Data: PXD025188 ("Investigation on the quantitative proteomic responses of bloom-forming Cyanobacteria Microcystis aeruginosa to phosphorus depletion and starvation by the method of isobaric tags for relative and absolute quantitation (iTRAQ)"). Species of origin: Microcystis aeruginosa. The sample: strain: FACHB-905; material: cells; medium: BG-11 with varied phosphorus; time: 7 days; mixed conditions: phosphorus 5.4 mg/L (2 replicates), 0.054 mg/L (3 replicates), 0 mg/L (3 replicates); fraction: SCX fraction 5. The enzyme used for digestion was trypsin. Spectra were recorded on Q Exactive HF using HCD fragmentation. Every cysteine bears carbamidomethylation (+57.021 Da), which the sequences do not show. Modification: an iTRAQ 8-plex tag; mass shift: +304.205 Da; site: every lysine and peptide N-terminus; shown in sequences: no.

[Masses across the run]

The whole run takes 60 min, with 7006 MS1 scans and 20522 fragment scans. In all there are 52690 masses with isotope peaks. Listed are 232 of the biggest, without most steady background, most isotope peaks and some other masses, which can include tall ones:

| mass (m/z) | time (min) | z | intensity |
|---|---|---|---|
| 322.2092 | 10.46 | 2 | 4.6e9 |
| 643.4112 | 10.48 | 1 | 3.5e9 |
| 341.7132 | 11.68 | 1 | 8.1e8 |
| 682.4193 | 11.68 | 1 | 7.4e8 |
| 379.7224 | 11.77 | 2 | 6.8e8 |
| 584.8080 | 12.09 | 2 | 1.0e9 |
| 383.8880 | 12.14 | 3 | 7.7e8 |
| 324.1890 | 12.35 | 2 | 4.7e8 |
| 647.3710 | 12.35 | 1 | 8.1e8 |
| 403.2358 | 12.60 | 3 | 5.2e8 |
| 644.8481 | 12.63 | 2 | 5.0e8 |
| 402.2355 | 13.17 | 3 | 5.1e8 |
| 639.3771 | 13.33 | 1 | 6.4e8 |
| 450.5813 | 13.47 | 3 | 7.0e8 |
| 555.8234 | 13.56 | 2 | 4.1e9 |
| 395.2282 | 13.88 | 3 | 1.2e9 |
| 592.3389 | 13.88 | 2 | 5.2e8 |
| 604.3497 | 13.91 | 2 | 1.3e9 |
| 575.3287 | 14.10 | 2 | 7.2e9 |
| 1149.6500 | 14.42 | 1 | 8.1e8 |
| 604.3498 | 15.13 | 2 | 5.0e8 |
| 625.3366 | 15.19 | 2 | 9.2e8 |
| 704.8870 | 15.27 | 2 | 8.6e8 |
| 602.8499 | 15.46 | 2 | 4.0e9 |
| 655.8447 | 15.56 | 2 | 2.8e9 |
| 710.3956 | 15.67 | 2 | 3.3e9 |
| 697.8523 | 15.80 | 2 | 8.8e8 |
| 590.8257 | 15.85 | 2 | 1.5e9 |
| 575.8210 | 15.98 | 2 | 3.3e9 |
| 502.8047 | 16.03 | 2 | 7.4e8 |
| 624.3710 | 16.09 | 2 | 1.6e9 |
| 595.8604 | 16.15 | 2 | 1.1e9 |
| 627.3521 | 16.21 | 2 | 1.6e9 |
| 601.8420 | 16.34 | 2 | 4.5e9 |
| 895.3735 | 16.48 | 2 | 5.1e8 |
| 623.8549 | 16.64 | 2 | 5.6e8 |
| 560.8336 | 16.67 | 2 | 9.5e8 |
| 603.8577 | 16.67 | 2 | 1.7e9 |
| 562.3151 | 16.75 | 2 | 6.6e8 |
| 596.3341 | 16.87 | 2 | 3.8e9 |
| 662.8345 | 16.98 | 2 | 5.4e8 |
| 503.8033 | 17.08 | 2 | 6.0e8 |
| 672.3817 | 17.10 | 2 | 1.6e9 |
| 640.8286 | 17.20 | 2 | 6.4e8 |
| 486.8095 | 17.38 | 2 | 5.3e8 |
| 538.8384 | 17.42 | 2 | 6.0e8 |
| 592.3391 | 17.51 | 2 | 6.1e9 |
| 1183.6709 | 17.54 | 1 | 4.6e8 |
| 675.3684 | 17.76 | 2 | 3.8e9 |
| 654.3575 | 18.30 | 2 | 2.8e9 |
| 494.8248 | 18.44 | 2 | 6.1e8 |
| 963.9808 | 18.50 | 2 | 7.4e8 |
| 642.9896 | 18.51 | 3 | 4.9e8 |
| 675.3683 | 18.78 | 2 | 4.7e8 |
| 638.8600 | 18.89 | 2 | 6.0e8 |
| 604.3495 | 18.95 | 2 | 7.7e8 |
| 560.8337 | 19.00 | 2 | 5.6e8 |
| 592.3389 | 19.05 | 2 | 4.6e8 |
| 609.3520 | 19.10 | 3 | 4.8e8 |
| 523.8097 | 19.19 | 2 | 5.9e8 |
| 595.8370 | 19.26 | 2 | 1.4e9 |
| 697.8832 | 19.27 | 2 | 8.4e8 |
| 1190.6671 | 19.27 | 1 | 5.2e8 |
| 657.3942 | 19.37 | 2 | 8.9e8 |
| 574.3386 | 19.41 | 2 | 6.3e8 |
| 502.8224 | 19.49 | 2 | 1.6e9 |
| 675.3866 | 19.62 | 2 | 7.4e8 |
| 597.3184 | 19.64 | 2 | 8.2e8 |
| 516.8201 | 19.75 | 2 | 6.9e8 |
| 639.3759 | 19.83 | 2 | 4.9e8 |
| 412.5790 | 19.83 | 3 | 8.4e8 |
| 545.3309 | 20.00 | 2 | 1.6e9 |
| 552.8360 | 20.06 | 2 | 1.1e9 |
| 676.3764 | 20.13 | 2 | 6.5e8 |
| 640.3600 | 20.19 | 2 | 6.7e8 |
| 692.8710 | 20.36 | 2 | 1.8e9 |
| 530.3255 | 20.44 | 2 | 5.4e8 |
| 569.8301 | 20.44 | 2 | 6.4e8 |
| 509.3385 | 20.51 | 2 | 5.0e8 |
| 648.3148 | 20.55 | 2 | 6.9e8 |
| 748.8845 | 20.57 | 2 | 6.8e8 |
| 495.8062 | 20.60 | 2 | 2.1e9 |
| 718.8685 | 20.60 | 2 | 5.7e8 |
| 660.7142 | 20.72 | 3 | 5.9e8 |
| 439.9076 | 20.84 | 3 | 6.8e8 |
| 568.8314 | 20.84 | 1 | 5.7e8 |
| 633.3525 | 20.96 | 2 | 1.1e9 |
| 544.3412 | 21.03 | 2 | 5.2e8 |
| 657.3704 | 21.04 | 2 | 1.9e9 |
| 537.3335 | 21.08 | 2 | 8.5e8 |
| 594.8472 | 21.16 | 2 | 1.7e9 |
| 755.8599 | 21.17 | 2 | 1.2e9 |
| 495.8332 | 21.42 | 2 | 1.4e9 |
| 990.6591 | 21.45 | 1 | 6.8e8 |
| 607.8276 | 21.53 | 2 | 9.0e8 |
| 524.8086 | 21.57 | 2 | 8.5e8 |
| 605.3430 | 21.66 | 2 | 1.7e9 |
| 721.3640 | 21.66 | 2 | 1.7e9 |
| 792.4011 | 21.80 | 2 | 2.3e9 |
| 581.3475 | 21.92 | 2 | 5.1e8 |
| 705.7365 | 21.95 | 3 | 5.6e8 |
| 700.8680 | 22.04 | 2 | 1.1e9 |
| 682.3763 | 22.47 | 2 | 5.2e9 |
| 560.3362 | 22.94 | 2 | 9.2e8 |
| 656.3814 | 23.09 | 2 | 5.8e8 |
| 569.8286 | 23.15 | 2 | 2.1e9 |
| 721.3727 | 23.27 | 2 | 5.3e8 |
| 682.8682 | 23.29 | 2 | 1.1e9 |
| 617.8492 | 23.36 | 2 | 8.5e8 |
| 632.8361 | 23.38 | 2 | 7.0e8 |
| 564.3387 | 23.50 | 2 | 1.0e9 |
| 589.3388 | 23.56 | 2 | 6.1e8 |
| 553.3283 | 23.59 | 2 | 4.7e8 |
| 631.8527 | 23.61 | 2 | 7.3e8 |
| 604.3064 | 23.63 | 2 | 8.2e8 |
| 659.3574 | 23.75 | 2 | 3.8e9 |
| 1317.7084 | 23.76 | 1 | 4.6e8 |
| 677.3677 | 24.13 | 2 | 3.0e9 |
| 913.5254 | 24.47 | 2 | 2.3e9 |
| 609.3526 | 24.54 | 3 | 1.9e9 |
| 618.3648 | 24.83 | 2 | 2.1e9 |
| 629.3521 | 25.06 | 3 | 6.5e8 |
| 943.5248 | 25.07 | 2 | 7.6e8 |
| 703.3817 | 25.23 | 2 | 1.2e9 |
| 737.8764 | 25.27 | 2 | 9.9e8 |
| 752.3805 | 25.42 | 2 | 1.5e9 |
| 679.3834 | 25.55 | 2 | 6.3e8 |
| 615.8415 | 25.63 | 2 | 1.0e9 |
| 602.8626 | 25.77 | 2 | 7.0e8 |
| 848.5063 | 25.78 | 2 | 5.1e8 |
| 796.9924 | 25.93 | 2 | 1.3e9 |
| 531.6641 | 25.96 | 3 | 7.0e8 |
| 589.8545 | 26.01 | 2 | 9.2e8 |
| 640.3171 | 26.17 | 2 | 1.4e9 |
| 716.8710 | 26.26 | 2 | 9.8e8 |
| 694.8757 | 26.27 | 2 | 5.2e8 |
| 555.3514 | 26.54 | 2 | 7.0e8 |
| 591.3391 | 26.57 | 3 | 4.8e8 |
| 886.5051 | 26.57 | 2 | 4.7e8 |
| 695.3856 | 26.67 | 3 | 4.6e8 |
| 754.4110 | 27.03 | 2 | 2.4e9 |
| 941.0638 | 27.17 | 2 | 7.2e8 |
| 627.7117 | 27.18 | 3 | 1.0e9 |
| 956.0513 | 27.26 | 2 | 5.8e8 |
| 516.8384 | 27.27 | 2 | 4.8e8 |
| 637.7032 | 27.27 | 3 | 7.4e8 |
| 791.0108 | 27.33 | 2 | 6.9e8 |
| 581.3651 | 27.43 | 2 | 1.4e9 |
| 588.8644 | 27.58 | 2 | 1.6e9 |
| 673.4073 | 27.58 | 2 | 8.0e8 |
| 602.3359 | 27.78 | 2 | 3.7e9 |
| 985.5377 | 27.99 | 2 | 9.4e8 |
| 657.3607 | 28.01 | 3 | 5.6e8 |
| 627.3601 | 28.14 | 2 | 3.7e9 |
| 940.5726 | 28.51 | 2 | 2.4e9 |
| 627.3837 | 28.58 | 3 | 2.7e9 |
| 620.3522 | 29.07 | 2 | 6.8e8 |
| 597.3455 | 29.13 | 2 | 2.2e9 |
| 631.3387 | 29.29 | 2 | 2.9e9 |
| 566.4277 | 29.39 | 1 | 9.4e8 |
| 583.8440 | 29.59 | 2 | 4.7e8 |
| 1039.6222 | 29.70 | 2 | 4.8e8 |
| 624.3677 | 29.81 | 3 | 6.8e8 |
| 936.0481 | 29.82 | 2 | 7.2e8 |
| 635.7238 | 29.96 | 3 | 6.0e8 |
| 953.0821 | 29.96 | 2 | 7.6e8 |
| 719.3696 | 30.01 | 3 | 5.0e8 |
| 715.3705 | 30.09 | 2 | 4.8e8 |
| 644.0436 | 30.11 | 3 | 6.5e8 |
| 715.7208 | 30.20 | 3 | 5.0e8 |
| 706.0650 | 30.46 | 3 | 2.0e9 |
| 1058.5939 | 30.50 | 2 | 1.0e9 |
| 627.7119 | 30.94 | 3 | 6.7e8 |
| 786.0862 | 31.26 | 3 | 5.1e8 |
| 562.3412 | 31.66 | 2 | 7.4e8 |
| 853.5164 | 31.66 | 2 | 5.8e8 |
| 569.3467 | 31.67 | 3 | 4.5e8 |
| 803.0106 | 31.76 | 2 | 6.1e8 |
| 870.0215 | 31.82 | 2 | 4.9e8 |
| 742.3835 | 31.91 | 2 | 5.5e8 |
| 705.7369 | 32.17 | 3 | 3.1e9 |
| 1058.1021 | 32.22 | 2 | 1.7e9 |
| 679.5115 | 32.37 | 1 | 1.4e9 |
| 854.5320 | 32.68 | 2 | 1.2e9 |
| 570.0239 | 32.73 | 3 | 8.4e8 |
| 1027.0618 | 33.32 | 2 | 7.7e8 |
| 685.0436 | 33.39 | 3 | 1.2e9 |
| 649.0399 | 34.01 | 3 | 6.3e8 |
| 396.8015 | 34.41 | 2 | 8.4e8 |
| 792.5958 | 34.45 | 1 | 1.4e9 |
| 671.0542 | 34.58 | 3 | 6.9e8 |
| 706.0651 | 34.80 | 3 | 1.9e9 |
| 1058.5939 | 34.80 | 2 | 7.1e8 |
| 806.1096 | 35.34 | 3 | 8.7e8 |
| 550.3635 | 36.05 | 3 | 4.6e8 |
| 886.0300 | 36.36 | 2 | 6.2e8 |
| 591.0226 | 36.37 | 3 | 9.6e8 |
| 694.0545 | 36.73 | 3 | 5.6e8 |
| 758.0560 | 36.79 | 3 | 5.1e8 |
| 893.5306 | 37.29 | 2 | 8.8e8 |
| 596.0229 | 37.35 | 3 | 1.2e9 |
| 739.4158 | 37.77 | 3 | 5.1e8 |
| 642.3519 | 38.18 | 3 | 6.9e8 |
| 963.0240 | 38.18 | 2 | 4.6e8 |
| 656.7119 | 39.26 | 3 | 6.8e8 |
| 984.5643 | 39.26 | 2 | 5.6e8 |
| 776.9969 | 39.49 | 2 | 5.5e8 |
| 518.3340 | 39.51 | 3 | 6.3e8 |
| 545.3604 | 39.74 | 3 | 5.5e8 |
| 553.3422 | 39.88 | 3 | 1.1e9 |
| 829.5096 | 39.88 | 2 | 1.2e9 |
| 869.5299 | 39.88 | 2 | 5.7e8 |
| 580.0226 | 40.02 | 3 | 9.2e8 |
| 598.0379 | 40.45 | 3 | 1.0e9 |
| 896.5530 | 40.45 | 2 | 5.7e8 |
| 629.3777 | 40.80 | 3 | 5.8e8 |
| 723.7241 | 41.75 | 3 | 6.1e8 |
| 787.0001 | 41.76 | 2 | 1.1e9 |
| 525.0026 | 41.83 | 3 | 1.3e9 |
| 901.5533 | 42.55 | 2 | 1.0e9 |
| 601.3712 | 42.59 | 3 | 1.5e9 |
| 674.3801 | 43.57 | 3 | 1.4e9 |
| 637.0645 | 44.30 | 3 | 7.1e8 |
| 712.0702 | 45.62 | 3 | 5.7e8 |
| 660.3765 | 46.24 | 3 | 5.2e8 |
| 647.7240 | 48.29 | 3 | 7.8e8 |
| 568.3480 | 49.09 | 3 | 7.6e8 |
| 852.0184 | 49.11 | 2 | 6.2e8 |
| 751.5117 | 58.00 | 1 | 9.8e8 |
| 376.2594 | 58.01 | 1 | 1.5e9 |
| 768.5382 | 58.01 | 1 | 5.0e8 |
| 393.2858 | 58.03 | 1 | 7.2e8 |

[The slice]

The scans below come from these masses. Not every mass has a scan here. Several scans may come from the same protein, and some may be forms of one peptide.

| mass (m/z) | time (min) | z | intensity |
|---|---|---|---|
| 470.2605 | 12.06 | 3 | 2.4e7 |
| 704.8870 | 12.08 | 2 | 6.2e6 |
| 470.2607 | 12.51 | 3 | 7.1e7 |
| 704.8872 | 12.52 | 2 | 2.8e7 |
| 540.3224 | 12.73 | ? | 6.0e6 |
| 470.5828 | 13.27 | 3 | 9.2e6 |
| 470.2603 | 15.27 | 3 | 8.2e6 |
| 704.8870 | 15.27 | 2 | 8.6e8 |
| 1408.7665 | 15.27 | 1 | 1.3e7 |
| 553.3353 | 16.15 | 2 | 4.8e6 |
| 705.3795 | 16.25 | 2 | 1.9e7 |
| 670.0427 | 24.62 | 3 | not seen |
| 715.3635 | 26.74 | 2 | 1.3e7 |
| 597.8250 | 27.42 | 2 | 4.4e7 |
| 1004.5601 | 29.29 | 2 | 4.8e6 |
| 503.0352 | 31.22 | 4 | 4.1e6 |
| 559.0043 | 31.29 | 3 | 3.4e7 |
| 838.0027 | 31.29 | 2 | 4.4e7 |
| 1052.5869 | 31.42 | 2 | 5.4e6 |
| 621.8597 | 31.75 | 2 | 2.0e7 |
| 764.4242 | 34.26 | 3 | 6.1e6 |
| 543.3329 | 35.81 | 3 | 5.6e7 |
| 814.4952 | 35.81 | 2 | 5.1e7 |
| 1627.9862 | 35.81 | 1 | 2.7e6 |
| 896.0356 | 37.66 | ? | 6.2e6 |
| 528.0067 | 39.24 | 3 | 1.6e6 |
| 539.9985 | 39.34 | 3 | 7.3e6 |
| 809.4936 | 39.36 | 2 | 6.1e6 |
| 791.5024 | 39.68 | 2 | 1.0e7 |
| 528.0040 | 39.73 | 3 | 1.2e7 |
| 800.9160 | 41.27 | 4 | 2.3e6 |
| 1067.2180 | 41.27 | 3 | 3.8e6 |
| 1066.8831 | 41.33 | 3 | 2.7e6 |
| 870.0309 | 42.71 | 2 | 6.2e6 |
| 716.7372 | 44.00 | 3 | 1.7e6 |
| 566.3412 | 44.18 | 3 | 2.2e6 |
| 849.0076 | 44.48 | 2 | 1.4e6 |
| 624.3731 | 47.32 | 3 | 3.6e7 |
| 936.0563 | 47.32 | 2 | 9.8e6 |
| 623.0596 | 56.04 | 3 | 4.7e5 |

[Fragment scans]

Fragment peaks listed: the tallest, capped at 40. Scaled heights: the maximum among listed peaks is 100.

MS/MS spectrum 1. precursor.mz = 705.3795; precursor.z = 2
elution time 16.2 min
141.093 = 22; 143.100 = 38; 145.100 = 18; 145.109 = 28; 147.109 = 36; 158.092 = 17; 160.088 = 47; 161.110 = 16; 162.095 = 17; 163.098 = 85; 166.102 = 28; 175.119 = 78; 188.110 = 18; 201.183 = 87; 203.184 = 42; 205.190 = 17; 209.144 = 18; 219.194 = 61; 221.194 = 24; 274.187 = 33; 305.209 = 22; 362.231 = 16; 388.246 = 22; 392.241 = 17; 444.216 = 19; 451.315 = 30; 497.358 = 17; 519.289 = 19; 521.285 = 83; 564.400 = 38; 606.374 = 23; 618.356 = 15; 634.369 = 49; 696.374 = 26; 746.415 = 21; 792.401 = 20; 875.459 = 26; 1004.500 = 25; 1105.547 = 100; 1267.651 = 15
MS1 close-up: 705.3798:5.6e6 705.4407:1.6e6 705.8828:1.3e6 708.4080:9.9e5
Assigned peaks:
175.119: y1
274.187: y2
519.289: y5
618.356: y6
746.415: y7
875.459: y8
1004.500: y9
792.401: b4
158.092: y1-NH3
696.374: precursor-H2O(2+)
First choice: TQ[+0.9840]EQVTGSVR - 98%
Protein: Argininosuccinate synthase (argG, B0JM14)

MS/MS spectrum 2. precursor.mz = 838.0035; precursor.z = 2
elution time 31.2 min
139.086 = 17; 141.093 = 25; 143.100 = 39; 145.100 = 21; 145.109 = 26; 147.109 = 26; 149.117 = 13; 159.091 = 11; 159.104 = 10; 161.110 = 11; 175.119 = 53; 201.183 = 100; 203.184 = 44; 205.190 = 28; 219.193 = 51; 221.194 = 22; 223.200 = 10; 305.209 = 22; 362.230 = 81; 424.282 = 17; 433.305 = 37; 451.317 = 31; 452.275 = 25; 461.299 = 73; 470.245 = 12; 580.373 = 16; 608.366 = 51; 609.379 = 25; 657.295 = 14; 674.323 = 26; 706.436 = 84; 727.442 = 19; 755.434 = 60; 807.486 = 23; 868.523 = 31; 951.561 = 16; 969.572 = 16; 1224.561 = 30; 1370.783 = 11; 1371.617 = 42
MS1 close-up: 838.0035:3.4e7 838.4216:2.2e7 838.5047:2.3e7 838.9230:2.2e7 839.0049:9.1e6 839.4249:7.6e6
Assigned peaks:
451.317: y1
609.379: y3
706.436: y4
807.486: y5
362.230: b1
461.299: b2
608.366: b3
755.434: b4
868.523: b5
969.572: b6
452.275: y6-NH3(2+)
951.561: b6-H2O
433.305: a2
580.373: a3
727.442: a4
305.209: cleaved tag
First choice: GVFFITPGTK - 99%
Protein: Large ribosomal subunit assembly factor BipA (bipA, B0JH29)

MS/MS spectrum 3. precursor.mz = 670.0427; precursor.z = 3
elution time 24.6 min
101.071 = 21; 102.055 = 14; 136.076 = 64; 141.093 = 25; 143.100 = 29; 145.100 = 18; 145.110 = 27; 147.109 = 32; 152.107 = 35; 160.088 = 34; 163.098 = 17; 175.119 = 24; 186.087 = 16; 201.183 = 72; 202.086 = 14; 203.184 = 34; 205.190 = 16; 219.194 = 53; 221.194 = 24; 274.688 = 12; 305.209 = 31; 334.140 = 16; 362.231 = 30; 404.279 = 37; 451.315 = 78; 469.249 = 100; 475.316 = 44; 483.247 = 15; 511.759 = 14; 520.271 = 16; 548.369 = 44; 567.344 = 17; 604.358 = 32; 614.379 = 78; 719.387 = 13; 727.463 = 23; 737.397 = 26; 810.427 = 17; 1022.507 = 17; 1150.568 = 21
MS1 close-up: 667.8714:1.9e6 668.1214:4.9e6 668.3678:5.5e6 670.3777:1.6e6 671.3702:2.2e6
Assigned peaks:
451.315: y1
614.379: y2
727.463: y3
362.231: b1
475.316: b2
604.358: b3
719.387: b4
1022.507: b7-H2O
1150.568: b8-H2O
101.071: immonium Q
102.055: immonium E
136.076: immonium Y
305.209: cleaved tag
First choice: GIEDTYGQLIYK - 99%
Protein: Argininosuccinate synthase (argG, B0JM14)

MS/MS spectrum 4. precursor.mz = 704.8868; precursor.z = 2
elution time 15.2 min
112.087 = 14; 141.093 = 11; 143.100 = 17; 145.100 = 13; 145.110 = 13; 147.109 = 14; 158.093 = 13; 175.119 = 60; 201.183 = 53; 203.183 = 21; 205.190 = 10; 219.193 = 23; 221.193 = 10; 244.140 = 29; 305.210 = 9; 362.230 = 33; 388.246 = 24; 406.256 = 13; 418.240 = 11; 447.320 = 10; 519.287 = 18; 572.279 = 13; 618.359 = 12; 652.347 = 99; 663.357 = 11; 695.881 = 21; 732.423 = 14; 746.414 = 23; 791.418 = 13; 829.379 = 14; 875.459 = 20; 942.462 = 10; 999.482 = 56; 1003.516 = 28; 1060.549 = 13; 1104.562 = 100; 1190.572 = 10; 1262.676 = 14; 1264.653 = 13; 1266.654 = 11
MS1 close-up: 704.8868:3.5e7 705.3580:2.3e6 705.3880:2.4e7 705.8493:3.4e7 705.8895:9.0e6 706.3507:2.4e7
Against scan 1, this peptide measures about 0.99 Da lighter. Recurring here: that scan's y1, y5, y6, y7 and y8. Shifted by that mass: that scan's b4 to 791.418, y9 to 1003.516.
Assigned peaks:
175.119: y1
418.240: y4
519.287: y5
618.359: y6
746.414: y7
875.459: y8
1003.516: y9
406.256: b1
663.357: b3
791.418: b4
158.093: y1-NH3
695.881: precursor-H2O(2+)
112.087: immonium R-NH3
305.210: cleaved tag
First choice: TQEQVTGSVR - 99%
Protein: Argininosuccinate synthase (argG, B0JM14)

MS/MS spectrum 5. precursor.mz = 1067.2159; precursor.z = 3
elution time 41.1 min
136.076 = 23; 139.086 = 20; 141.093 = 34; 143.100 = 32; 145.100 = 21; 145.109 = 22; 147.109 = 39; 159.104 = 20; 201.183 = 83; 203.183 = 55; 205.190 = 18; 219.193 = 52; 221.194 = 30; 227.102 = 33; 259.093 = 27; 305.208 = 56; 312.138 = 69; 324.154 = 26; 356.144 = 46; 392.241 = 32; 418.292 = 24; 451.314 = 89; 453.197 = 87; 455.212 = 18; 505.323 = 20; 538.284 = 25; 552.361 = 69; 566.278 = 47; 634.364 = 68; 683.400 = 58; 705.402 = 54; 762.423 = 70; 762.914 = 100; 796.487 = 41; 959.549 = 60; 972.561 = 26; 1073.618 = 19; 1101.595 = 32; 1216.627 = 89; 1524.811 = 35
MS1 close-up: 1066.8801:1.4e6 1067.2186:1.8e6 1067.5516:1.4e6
Assigned peaks:
451.314: y1
552.361: y2
683.400: y3
796.487: y4
959.549: y5
1524.811: y10
762.914: y10(2+)
392.241: b1
505.323: b2
634.364: b3
705.402: b4
762.423: b5
972.561: b7
1101.595: b8
1216.627: b9
227.102: internal-EP
324.154: internal-EPP
356.144: internal-PEE
453.197: internal-EPPE
455.212: internal-PLED
566.278: internal-PPEEI
136.076: immonium Y
305.208: cleaved tag
First choice: SIEAGPLEDPMTEPPEEIYLMTK at M+1 - 99%
Protein: Argininosuccinate synthase (argG, B0JM14)

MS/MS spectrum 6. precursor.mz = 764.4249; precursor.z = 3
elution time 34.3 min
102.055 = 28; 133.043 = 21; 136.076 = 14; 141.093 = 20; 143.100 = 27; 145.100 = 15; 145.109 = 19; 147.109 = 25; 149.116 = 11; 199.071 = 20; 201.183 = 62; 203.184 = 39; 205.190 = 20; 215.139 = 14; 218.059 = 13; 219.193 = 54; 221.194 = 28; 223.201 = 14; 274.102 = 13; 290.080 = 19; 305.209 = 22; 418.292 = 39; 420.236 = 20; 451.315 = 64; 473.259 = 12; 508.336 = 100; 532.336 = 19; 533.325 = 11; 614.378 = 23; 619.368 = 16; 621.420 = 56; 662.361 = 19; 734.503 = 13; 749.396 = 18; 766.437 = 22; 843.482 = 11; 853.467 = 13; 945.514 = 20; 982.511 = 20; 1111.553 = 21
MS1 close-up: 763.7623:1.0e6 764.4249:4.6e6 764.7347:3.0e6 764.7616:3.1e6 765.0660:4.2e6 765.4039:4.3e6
Assigned peaks:
451.315: y1
614.378: y2
843.482: y4
420.236: b1
533.325: b2
662.361: b3
749.396: b4
945.514: b6-H2O
102.055: immonium E
136.076: immonium Y
305.209: cleaved tag
First choice: DLESLTLTGDVTQYK - 99%
Protein: Argininosuccinate synthase (argG, B0JM14)
Apparently also in the isolation window: LNSFSEETGCEILGK, 3+, precursor 764.74. Ions: y2 508.336, b2 532.336, b3 619.368, y3 621.420, y4 734.503, b4 766.437, b5 853.467, b6 982.511, b7 1111.553

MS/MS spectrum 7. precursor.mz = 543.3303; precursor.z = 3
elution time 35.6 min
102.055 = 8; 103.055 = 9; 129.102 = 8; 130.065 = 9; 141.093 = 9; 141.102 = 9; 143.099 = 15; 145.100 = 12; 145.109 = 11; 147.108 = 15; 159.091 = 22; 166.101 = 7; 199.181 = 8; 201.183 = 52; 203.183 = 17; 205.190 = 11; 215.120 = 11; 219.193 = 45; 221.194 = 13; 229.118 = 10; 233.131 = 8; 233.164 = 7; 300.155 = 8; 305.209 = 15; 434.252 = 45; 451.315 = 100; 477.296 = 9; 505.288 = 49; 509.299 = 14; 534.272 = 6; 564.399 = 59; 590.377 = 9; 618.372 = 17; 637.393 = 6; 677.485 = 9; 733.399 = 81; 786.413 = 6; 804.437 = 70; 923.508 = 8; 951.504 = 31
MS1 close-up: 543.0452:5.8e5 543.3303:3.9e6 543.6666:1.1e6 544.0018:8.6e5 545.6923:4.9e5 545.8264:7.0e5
Assigned peaks:
451.315: y1
564.399: y2
677.485: y3
434.252: b1
505.288: b2
618.372: b3
733.399: b4
804.437: b5
951.504: b6
477.296: a2
590.377: a3
923.508: a6
229.118: internal-ID
300.155: internal-AID
102.055: immonium E
305.209: cleaved tag
First choice: EAIDAFILK - 99%
Protein: Argininosuccinate synthase (argG, B0JM14)

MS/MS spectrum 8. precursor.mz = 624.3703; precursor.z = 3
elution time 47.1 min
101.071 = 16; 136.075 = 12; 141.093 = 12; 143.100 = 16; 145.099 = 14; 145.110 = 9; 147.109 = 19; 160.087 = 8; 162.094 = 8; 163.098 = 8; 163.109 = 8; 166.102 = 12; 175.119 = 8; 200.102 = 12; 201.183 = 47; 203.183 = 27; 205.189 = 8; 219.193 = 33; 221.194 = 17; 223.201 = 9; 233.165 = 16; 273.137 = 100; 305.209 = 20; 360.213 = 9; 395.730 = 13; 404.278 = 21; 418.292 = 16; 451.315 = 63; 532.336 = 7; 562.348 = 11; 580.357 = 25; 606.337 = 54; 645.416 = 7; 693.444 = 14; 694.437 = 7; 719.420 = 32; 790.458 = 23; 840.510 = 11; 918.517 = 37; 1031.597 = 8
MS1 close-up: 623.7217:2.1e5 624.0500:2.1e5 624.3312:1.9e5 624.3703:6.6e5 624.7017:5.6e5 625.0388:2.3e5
Assigned peaks:
451.315: y1
580.357: y2
693.444: y3
840.510: y4
404.278: b1
606.337: b3
719.420: b4
790.458: b5
918.517: b6
1031.597: b7
562.348: y2-H2O
101.071: immonium Q
305.209: cleaved tag
First choice: VSDIAQLFLEK - 99%
Protein: PUA domain-containing protein (MAE_12070, B0JSY5)

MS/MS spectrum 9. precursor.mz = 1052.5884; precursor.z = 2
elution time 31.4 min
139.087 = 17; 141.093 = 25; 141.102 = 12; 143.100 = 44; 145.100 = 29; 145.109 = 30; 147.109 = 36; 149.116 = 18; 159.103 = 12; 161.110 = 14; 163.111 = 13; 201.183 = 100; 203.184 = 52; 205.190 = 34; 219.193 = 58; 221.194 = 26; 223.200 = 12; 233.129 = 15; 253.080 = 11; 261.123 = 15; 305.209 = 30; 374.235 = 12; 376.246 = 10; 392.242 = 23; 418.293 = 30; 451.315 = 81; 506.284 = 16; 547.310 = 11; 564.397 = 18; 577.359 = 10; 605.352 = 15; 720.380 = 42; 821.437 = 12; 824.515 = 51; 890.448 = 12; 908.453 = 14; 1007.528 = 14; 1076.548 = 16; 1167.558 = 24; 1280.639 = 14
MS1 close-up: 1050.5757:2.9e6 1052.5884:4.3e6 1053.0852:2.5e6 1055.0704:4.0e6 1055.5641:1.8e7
Assigned peaks:
451.315: y1
564.397: y2
824.515: y4
392.242: b1
506.284: b3
605.352: b4
720.380: b5
908.453: b7
1007.528: b8
1167.558: b9
1280.639: b10
890.448: b7-H2O
577.359: a4
305.209: cleaved tag
First choice: SGGVDTSVCIPYLK - 90%
Protein: Argininosuccinate synthase (argG, B0JM14)

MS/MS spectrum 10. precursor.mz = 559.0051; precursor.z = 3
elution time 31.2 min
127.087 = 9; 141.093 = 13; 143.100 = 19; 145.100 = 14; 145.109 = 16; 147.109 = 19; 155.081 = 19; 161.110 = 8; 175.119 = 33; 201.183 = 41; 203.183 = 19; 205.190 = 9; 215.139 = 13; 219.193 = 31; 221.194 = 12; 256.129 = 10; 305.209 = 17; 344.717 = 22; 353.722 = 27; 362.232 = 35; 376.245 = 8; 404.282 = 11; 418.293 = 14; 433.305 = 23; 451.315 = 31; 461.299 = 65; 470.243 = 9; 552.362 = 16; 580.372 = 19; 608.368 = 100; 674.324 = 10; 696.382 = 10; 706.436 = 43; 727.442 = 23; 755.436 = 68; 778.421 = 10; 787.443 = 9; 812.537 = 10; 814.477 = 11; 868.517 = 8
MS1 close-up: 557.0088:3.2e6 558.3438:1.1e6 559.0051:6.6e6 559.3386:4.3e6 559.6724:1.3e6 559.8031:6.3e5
Same neutral mass as scan 2, at another charge and at about the same time. Shared peaks include that scan's b1, b2, b3, b4, b5, y1 and y4.
Assigned peaks:
451.315: y1
552.362: y2
706.436: y4
353.722: y4(2+)
362.232: b1
461.299: b2
608.368: b3
755.436: b4
868.517: b5
344.717: y4-H2O(2+)
433.305: a2
580.372: a3
727.442: a4
127.087: internal-PG-CO
155.081: internal-PG
215.139: internal-IT
256.129: internal-TPG
305.209: cleaved tag
First choice: GVFFITPGTK - 99%
Protein: Large ribosomal subunit assembly factor BipA (bipA, B0JH29)

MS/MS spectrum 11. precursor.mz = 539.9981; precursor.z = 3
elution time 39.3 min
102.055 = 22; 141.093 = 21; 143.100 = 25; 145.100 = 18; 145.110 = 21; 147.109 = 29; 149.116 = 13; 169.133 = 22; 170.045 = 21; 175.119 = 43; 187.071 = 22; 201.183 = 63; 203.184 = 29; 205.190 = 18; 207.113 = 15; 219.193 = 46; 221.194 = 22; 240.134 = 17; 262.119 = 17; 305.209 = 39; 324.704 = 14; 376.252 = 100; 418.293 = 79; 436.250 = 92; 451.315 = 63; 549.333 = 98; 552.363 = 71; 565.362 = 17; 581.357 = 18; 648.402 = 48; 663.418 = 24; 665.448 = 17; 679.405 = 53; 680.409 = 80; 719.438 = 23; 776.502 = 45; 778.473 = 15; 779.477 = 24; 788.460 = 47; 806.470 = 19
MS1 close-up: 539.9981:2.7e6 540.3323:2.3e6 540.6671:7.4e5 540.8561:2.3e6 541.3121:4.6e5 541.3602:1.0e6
Assigned peaks:
451.315: y1
552.363: y2
665.448: y3
436.250: b1
549.333: b2
648.402: b3
719.438: b4
806.470: b5
788.460: b5-H2O
778.473: a5
305.209: cleaved tag
First choice: MIVASFLTK - 99%
Protein: Deoxyribodipyrimidine photo-lyase (phrA, B0JQ77)

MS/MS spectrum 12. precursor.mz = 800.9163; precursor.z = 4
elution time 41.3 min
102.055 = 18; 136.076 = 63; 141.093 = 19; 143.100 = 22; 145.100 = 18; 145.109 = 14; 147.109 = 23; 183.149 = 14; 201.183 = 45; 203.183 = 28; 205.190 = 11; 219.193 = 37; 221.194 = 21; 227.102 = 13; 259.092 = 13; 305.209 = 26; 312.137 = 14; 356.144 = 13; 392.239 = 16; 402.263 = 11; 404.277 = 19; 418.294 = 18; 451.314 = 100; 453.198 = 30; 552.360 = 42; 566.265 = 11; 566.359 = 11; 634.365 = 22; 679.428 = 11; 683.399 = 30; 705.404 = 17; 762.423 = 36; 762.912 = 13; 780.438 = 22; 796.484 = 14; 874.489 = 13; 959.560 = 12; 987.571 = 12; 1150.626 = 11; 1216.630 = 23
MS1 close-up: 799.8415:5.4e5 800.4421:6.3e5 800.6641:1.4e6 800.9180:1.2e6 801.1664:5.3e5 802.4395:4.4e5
Assigned peaks:
451.314: y1
552.360: y2
683.399: y3
796.484: y4
762.912: y10(2+)
392.239: b1
634.365: b3
705.404: b4
762.423: b5
1216.630: b9
227.102: internal-EP
259.092: internal-EE
356.144: internal-PEE
453.198: internal-EPPE
102.055: immonium E
136.076: immonium Y
305.209: cleaved tag
First choice: SIEAGPLEDPMTEPPEEIYLMTK at M+2 - 99%
Protein: Argininosuccinate synthase (argG, B0JM14)

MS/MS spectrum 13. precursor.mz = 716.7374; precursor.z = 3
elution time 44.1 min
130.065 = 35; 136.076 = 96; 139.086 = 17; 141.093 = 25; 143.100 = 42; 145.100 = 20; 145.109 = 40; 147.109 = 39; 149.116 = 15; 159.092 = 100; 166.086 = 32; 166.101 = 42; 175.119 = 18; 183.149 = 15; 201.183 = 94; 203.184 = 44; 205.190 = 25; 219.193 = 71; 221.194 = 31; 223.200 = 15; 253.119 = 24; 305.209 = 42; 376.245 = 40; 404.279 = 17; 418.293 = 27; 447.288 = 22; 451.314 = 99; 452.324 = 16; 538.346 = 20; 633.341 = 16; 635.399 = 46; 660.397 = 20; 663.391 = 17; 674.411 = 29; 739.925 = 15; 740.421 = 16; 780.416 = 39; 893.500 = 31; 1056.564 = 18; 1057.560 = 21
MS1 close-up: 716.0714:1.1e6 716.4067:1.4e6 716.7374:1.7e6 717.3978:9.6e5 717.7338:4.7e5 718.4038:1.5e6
Assigned peaks:
451.314: y1
538.346: y2
635.399: y3
376.245: b1
447.288: b2
633.341: b4
780.416: b5
893.500: b6
1056.564: b7
136.076: immonium Y
159.092: immonium W
305.209: cleaved tag
1057.560: b7 13C
First choice: AAEGFIYVWGLPSK at M+2 - 90%
Protein: Argininosuccinate synthase (argG, B0JM14)

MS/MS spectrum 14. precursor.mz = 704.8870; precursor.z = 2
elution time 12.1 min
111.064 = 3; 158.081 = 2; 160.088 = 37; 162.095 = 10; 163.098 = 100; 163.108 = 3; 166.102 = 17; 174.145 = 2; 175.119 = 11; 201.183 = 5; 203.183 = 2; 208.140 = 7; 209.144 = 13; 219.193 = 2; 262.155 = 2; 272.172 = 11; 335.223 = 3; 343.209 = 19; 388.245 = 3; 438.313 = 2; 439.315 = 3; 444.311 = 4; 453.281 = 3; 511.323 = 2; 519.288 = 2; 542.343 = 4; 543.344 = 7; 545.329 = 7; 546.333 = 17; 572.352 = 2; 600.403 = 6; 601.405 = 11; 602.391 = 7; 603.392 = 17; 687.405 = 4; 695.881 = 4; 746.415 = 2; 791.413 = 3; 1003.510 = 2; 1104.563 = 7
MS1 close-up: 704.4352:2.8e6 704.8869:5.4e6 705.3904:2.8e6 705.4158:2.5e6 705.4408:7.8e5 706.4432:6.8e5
Same precursor as scan 4, but 3 min earlier. Shared peaks include that scan's b4, y1, y5, y7 and y9.
Assigned peaks:
175.119: y1
519.288: y5
746.415: y7
1003.510: y9
791.413: b4
343.209: y3-H2O
695.881: precursor-H2O(2+)
First choice: TQEQVTGSVR - 90%
Protein: Argininosuccinate synthase (argG, B0JM14)

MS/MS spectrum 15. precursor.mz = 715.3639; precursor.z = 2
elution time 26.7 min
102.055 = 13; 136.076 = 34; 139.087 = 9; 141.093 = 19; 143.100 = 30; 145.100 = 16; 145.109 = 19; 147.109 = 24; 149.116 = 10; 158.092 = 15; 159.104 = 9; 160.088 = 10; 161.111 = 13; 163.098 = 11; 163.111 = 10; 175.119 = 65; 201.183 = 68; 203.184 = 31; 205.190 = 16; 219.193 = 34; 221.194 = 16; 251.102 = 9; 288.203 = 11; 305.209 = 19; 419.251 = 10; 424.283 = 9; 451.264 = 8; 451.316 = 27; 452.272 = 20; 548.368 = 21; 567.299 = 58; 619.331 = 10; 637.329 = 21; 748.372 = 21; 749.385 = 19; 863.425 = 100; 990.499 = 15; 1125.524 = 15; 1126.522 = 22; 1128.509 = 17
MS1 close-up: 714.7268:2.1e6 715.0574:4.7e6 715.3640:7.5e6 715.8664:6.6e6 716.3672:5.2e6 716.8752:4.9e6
Assigned peaks:
175.119: y1
288.203: y2
451.264: y3
637.329: y5
863.425: y7
452.272: b1
567.299: b2
158.092: y1-NH3
748.372: y6-H2O
424.283: a1
102.055: immonium E
136.076: immonium Y
First choice: FDPEGEYIR - 99%
Protein: Deoxyribodipyrimidine photo-lyase (phrA, B0JQ77)

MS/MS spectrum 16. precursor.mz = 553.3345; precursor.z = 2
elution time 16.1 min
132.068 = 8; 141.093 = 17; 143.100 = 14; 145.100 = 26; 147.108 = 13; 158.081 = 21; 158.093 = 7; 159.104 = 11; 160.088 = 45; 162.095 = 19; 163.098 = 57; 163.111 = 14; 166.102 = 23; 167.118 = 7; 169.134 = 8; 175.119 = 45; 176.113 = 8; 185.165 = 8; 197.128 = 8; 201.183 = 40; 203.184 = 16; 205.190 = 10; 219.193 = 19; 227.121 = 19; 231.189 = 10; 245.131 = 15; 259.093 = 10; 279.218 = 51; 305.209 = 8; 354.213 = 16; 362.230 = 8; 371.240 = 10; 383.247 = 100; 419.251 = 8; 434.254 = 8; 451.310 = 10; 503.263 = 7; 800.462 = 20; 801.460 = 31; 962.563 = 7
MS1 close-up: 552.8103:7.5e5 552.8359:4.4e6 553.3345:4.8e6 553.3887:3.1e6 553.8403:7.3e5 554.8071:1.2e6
Assigned peaks:
175.119: y1
371.240: y3
419.251: b1
158.093: y1-NH3
354.213: y3-NH3
First choice: NTTIPVR at M+1 - 50% / another sequence or form - 50%
Protein: Chaperone protein DnaK (dnaK, B0JV83), if the peptide is right

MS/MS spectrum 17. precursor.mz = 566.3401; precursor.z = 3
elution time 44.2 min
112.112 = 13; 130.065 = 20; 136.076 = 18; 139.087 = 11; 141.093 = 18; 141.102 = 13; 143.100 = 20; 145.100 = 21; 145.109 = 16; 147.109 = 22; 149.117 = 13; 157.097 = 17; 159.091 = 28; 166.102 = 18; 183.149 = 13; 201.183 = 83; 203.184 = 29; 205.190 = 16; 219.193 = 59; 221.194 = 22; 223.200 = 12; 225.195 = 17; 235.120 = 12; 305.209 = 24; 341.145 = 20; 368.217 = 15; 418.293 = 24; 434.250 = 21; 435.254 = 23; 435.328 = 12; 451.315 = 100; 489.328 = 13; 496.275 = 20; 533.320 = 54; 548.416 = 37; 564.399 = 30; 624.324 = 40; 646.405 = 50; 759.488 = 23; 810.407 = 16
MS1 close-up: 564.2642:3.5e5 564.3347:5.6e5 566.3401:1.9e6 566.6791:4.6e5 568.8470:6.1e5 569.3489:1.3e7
Assigned peaks:
451.315: y1
564.399: y2
418.293: b1
533.320: b2
646.405: b3
759.488: b4
305.209: cleaved tag
First choice: LDLIVDCLK - 99%
Protein: PUA domain-containing protein (MAE_12070, B0JSY5)

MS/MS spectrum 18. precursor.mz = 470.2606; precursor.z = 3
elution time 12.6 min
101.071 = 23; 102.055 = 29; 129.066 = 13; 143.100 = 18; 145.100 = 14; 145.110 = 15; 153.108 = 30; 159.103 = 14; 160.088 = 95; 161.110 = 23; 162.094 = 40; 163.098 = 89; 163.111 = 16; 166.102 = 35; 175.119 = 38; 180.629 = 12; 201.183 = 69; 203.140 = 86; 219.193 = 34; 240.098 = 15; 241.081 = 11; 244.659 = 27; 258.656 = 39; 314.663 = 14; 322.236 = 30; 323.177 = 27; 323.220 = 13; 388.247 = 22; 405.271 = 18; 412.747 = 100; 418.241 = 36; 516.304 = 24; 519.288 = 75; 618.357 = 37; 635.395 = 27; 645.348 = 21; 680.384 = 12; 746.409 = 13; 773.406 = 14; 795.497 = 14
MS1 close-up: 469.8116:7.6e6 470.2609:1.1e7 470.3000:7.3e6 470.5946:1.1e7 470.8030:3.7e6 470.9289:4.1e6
The same neutral mass as scan 14, in a different charge state. Recurring here: scan 14's y1, y5 and y7.
Assigned peaks:
175.119: y1
418.241: y4
519.288: y5
618.357: y6
746.409: y7
516.304: b2-H2O
645.348: b3-H2O
773.406: b4-H2O
101.071: immonium Q
102.055: immonium E
First choice: TQEQVTGSVR - 99%
Protein: Argininosuccinate synthase (argG, B0JM14)

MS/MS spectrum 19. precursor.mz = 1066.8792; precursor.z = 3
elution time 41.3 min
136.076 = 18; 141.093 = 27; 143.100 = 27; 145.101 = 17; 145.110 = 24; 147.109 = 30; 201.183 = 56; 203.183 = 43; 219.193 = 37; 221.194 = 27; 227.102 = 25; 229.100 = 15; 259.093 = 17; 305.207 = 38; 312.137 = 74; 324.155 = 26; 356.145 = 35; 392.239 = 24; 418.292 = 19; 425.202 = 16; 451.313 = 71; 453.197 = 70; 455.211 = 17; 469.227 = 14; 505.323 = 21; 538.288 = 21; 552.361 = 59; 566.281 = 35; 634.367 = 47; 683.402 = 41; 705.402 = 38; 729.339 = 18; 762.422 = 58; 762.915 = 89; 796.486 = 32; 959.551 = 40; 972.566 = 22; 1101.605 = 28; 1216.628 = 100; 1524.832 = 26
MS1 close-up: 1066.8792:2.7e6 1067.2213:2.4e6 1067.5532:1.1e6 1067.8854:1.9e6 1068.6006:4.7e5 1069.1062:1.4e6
Assigned peaks:
451.313: y1
552.361: y2
683.402: y3
796.486: y4
959.551: y5
1524.832: y10
762.915: y10(2+)
392.239: b1
505.323: b2
634.367: b3
705.402: b4
762.422: b5
972.566: b7
1101.605: b8
1216.628: b9
227.102: internal-EP
229.100: internal-PM
259.093: internal-EE
324.155: internal-EPP
356.145: internal-PEE
425.202: internal-TEPP
453.197: internal-EPPE
455.211: internal-PLED
469.227: internal-PEEI
566.281: internal-PPEEI
729.339: internal-PPEEIY
136.076: immonium Y
First choice: SIEAGPLEDPMTEPPEEIYLMTK - 99%
Protein: Argininosuccinate synthase (argG, B0JM14)

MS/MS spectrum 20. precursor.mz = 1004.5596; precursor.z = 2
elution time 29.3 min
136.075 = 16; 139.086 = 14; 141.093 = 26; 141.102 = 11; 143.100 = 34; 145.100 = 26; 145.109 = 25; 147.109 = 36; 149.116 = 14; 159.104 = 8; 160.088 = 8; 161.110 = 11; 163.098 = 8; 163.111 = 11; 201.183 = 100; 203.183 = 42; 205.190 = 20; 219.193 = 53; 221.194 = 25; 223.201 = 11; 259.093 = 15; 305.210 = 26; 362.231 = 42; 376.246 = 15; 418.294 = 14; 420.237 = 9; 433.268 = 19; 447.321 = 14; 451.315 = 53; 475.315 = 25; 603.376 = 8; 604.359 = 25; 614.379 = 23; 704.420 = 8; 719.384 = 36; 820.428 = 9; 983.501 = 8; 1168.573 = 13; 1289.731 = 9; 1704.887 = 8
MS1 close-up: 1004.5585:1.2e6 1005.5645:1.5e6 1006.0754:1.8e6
The same neutral mass as scan 3, in a different charge state, but 5 min later. Recurring here: that scan's b1, b2, b3, b4, y1 and y2.
Assigned peaks:
451.315: y1
614.379: y2
1289.731: y8
362.231: b1
475.315: b2
604.359: b3
719.384: b4
820.428: b5
983.501: b6
1168.573: b8
447.321: a2
136.075: immonium Y
305.210: cleaved tag
First choice: GIEDTYGQLIYK - 99%
Protein: Argininosuccinate synthase (argG, B0JM14)

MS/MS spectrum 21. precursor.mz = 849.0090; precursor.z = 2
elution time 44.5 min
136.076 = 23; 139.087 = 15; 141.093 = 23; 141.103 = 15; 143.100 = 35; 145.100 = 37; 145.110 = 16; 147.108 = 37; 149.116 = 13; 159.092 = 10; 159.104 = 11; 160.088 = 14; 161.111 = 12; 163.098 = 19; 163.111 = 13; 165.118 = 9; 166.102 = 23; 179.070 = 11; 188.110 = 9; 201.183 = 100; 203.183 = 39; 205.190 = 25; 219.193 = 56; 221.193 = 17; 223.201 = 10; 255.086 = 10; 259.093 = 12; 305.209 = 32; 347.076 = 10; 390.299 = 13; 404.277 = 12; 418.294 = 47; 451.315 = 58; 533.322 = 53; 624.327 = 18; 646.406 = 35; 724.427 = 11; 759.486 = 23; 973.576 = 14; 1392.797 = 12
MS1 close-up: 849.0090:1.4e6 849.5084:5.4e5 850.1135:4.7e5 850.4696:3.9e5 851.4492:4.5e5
Same neutral mass as scan 17, at another charge and at about the same time. Recurring here: that scan's b1, b2, b3, b4 and y1.
Assigned peaks:
451.315: y1
724.427: y3
418.294: b1
533.322: b2
646.406: b3
759.486: b4
973.576: b6
390.299: a1
305.209: cleaved tag
First choice: LDLIVDCLK - 99%
Protein: PUA domain-containing protein (MAE_12070, B0JSY5)

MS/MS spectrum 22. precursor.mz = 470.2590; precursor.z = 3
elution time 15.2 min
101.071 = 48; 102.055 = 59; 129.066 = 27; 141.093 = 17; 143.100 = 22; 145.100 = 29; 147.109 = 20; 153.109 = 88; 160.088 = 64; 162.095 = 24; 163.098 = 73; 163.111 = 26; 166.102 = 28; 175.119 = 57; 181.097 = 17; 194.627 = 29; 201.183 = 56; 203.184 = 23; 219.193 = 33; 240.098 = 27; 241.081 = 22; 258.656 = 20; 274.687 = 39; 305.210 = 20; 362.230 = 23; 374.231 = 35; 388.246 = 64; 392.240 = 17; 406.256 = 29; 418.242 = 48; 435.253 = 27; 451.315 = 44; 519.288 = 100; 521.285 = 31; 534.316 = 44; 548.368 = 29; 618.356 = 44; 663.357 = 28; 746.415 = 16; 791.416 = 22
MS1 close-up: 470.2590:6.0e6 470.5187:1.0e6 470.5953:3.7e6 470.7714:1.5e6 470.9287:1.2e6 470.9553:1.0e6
Same neutral mass as scan 4, in a different charge state and at about the same time. The peaks in common include scan 4's b1, b3, b4, y1, y4, y5, y6 and y7.
Assigned peaks:
175.119: y1
418.242: y4
519.288: y5
618.356: y6
746.415: y7
406.256: b1
534.316: b2
663.357: b3
791.416: b4
101.071: immonium Q
102.055: immonium E
305.210: cleaved tag
First choice: TQEQVTGSVR - 99%
Protein: Argininosuccinate synthase (argG, B0JM14)

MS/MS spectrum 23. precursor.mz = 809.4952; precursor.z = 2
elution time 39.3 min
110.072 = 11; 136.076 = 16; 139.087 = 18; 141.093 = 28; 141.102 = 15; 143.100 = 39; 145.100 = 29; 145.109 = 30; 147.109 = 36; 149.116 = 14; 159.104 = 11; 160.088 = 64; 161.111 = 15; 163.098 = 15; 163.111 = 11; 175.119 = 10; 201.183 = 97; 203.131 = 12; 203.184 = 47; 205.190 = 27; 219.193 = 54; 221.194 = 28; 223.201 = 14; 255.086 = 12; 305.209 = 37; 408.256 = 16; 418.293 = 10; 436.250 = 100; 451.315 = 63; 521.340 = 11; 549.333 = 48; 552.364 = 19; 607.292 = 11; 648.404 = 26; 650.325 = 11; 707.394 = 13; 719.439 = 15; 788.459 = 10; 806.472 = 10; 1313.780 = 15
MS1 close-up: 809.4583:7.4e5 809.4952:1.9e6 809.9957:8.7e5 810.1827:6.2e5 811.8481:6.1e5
The same neutral mass as scan 11, in a different charge state and at about the same time. Shared peaks include scan 11's b1, b2, b3, b4, b5, y1 and y2.
Assigned peaks:
451.315: y1
552.364: y2
436.250: b1
549.333: b2
648.404: b3
719.439: b4
806.472: b5
788.459: b5-H2O
408.256: a1
521.340: a2
305.209: cleaved tag
First choice: MIVASFLTK - 99%
Protein: Deoxyribodipyrimidine photo-lyase (phrA, B0JQ77)

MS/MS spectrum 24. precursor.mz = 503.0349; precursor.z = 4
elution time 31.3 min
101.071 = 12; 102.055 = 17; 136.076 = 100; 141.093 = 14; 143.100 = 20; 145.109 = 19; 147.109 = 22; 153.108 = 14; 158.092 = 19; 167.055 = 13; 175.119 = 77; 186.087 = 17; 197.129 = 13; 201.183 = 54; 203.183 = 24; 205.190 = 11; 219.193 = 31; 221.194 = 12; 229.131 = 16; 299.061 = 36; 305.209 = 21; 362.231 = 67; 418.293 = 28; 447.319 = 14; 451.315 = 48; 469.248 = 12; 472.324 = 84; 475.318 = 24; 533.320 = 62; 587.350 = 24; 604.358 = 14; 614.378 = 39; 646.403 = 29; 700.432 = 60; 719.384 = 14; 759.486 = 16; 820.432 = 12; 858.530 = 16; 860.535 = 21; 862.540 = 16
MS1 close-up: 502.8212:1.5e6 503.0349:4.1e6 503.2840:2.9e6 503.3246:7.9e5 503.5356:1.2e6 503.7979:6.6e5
Assigned peaks:
451.315: y1
614.378: y2
362.231: b1
475.318: b2
604.358: b3
719.384: b4
820.432: b5
447.319: a2
101.071: immonium Q
102.055: immonium E
136.076: immonium Y
305.209: cleaved tag
First choice: GIEDTYGQLIYK at M+1 - 98%
Protein: Argininosuccinate synthase (argG, B0JM14)

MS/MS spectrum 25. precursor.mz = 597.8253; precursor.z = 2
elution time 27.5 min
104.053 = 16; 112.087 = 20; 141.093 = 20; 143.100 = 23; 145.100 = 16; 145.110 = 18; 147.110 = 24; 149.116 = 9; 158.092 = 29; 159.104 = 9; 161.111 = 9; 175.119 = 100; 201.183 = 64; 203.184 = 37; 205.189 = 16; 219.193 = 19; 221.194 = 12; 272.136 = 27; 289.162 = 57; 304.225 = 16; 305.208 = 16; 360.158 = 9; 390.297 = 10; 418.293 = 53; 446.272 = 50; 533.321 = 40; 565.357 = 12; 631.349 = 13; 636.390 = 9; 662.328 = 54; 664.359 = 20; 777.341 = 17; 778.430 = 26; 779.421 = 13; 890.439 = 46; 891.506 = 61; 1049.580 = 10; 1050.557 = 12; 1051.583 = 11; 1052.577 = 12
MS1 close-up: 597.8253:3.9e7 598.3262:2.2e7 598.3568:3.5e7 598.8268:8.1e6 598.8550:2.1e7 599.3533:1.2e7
Assigned peaks:
175.119: y1
289.162: y2
662.328: y5
777.341: y6
418.293: b1
533.321: b2
664.359: b3
158.092: y1-NH3
272.136: y2-NH3
390.297: a1
360.158: internal-DMI
104.053: immonium M
112.087: immonium R-NH3
First choice: LDMIENR - 98%
Protein: Argininosuccinate synthase (argG, B0JM14)

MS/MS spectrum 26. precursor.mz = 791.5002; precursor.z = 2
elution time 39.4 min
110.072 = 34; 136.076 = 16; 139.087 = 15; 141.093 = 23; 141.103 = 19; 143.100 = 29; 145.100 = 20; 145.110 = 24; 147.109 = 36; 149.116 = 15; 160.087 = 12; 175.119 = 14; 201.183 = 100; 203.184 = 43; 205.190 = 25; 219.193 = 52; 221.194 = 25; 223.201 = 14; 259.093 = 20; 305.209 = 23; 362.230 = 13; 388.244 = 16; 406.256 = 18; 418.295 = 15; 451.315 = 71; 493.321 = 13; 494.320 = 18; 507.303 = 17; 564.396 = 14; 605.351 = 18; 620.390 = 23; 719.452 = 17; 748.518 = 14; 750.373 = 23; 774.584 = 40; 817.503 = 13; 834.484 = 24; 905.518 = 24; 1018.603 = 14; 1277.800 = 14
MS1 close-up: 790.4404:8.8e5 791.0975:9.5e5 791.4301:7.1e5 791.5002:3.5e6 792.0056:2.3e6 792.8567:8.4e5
Assigned peaks:
451.315: y1
564.396: y2
748.518: y4
406.256: b1
507.303: b2
620.390: b3
719.452: b4
834.484: b5
905.518: b6
1018.603: b7
305.209: cleaved tag
First choice: TTLVDALLK - 99%
Protein: Large ribosomal subunit assembly factor BipA (bipA, B0JH29)

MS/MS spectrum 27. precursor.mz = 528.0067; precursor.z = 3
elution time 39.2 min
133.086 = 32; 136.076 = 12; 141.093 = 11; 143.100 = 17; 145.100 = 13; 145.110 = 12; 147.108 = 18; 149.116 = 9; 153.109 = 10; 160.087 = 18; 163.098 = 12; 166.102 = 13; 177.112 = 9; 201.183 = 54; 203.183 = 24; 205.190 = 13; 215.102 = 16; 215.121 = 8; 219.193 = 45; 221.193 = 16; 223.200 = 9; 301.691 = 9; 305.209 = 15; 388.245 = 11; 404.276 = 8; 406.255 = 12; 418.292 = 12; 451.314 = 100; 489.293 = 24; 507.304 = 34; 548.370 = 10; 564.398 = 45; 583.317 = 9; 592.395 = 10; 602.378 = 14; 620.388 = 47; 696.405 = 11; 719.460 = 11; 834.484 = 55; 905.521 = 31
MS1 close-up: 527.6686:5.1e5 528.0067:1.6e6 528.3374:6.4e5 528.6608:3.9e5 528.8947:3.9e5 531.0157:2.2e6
Same neutral mass as scan 26, at another charge and at about the same time. The peaks in common include scan 26's b1, b2, b3, b4, b5, b6, y1 and y2.
Assigned peaks:
451.314: y1
564.398: y2
406.255: b1
507.304: b2
620.388: b3
719.460: b4
834.484: b5
905.521: b6
489.293: b2-H2O
602.378: b3-H2O
592.395: a3
215.102: internal-VD
305.209: cleaved tag
First choice: TTLVDALLK - 99%
Protein: Large ribosomal subunit assembly factor BipA (bipA, B0JH29)

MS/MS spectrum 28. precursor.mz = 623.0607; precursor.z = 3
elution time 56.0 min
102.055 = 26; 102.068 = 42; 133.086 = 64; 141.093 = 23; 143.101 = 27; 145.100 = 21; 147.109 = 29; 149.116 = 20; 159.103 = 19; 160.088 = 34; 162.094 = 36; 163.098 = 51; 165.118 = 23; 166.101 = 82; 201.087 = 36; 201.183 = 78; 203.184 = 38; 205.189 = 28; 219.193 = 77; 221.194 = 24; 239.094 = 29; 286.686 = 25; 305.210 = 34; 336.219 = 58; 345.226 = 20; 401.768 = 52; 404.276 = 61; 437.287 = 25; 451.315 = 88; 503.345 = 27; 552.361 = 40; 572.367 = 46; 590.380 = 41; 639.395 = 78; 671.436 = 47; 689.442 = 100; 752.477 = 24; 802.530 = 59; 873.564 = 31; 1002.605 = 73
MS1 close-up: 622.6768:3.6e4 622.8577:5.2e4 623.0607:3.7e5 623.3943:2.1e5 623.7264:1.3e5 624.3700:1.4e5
Assigned peaks:
345.226: y3
752.477: y11(2+)
689.442: b4
802.530: b5
873.564: b6
671.436: b4-H2O
305.210: cleaved tag
First choice: GITILAKNTAVR at M+2 - 50% / GITILAKN[+0.9840]TAVR at M+1 - 5% / another sequence or form - 45%
The 1 Da shift has two readings: isotope or deamidation.
Protein: Large ribosomal subunit assembly factor BipA (bipA, B0JH29), if the peptide is right

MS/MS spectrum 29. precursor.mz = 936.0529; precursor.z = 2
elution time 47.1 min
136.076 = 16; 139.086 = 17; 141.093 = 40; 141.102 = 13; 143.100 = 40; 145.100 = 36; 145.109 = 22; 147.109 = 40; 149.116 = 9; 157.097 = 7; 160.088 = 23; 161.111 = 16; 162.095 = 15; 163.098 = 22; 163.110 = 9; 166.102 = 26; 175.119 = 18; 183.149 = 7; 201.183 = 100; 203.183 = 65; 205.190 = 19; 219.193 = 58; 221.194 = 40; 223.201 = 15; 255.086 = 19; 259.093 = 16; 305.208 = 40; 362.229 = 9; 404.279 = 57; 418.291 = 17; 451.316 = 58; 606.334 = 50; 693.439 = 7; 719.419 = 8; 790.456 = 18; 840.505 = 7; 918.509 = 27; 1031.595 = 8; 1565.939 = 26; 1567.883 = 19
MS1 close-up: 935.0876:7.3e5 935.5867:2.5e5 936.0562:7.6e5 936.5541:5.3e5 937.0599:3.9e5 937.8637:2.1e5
The same neutral mass as scan 8, in a different charge state and at about the same time. Shared peaks include scan 8's b3, b4, b5, b6, b7, y1, y3 and y4.
Assigned peaks:
451.316: y1
693.439: y3
840.505: y4
404.279: b1
606.334: b3
719.419: b4
790.456: b5
918.509: b6
1031.595: b7
305.208: cleaved tag
First choice: VSDIAQLFLEK - 99%
Protein: PUA domain-containing protein (MAE_12070, B0JSY5)

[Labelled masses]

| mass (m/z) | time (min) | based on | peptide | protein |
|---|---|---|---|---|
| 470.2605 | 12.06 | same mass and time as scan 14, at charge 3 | TQEQVTGSVR | argG |
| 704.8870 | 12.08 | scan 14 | TQEQVTGSVR | argG |
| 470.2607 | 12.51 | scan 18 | TQEQVTGSVR | argG |
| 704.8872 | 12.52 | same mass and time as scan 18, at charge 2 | TQEQVTGSVR | argG |
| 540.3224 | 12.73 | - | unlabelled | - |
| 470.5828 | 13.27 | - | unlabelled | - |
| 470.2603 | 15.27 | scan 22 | TQEQVTGSVR | argG |
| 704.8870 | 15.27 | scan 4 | TQEQVTGSVR | argG |
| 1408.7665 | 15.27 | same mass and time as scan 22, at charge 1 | TQEQVTGSVR | argG |
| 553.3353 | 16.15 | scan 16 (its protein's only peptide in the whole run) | NTTIPVR at M+1 (only a guess) | dnaK, if the peptide is right (rests on one peptide) |
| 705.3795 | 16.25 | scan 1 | TQ[+0.9840]EQVTGSVR | argG |
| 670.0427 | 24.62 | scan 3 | GIEDTYGQLIYK | argG |
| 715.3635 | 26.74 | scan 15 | FDPEGEYIR | phrA |
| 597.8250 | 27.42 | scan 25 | LDMIENR | argG |
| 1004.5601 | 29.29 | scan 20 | GIEDTYGQLIYK | argG |
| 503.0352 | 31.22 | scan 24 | GIEDTYGQLIYK at M+1 | argG |
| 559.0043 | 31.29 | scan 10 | GVFFITPGTK | bipA |
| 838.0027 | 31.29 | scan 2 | GVFFITPGTK | bipA |
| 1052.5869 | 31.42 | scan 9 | SGGVDTSVCIPYLK | argG |
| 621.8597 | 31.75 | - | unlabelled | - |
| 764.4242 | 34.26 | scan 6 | DLESLTLTGDVTQYK | argG |
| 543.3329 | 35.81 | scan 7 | EAIDAFILK | argG |
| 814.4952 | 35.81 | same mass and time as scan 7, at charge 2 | EAIDAFILK | argG |
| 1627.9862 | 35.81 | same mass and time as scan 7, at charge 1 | EAIDAFILK | argG |
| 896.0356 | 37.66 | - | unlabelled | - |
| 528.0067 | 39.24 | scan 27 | TTLVDALLK | bipA |
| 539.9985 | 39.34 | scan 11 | MIVASFLTK | phrA |
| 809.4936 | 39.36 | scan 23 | MIVASFLTK | phrA |
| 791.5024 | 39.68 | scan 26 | TTLVDALLK | bipA |
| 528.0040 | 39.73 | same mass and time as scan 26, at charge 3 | TTLVDALLK | bipA |
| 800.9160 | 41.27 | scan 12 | SIEAGPLEDPMTEPPEEIYLMTK at M+2 | argG |
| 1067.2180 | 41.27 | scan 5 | SIEAGPLEDPMTEPPEEIYLMTK at M+1 | argG |
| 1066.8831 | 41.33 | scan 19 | SIEAGPLEDPMTEPPEEIYLMTK | argG |
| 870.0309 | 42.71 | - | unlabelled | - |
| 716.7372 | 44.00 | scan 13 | AAEGFIYVWGLPSK at M+2 | argG |
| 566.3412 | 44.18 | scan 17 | LDLIVDCLK | PUA domain-containing protein (B0JSY5) |
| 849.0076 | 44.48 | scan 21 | LDLIVDCLK | PUA domain-containing protein (B0JSY5) |
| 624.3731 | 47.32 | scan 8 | VSDIAQLFLEK | PUA domain-containing protein (B0JSY5) |
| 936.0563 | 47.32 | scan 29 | VSDIAQLFLEK | PUA domain-containing protein (B0JSY5) |
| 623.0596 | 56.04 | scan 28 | GITILAKNTAVR at M+2 (uncertain) | bipA, if the peptide is right |

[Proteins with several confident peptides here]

- Scans 1, 3, 4, 5, 6, 7, 9, 12, 13, 14, 18, 19, 20, 22, 24 and 25: 8 peptides of Argininosuccinate synthase (argG, B0JM14). These scans cover residues 12-25, 186-208, 258-264, 288-302, 304-315, 324-342 and 379-392 of its 401 residues.
- Scans 2, 10, 26 and 27: 2 peptides of Large ribosomal subunit assembly factor BipA (bipA, B0JH29). These scans cover residues 19-27 and 507-516 of its 597 residues. Scan 28 may belong here too.
- Scans 8, 17, 21 and 29: 2 peptides of PUA domain-containing protein (MAE_12070, B0JSY5). These scans cover residues 72-82 and 139-147 of its 394 residues.
- Scans 11, 15 and 23: 2 peptides of Deoxyribodipyrimidine photo-lyase (phrA, B0JQ77). These scans cover residues 350-358 and 412-420 of its 474 residues.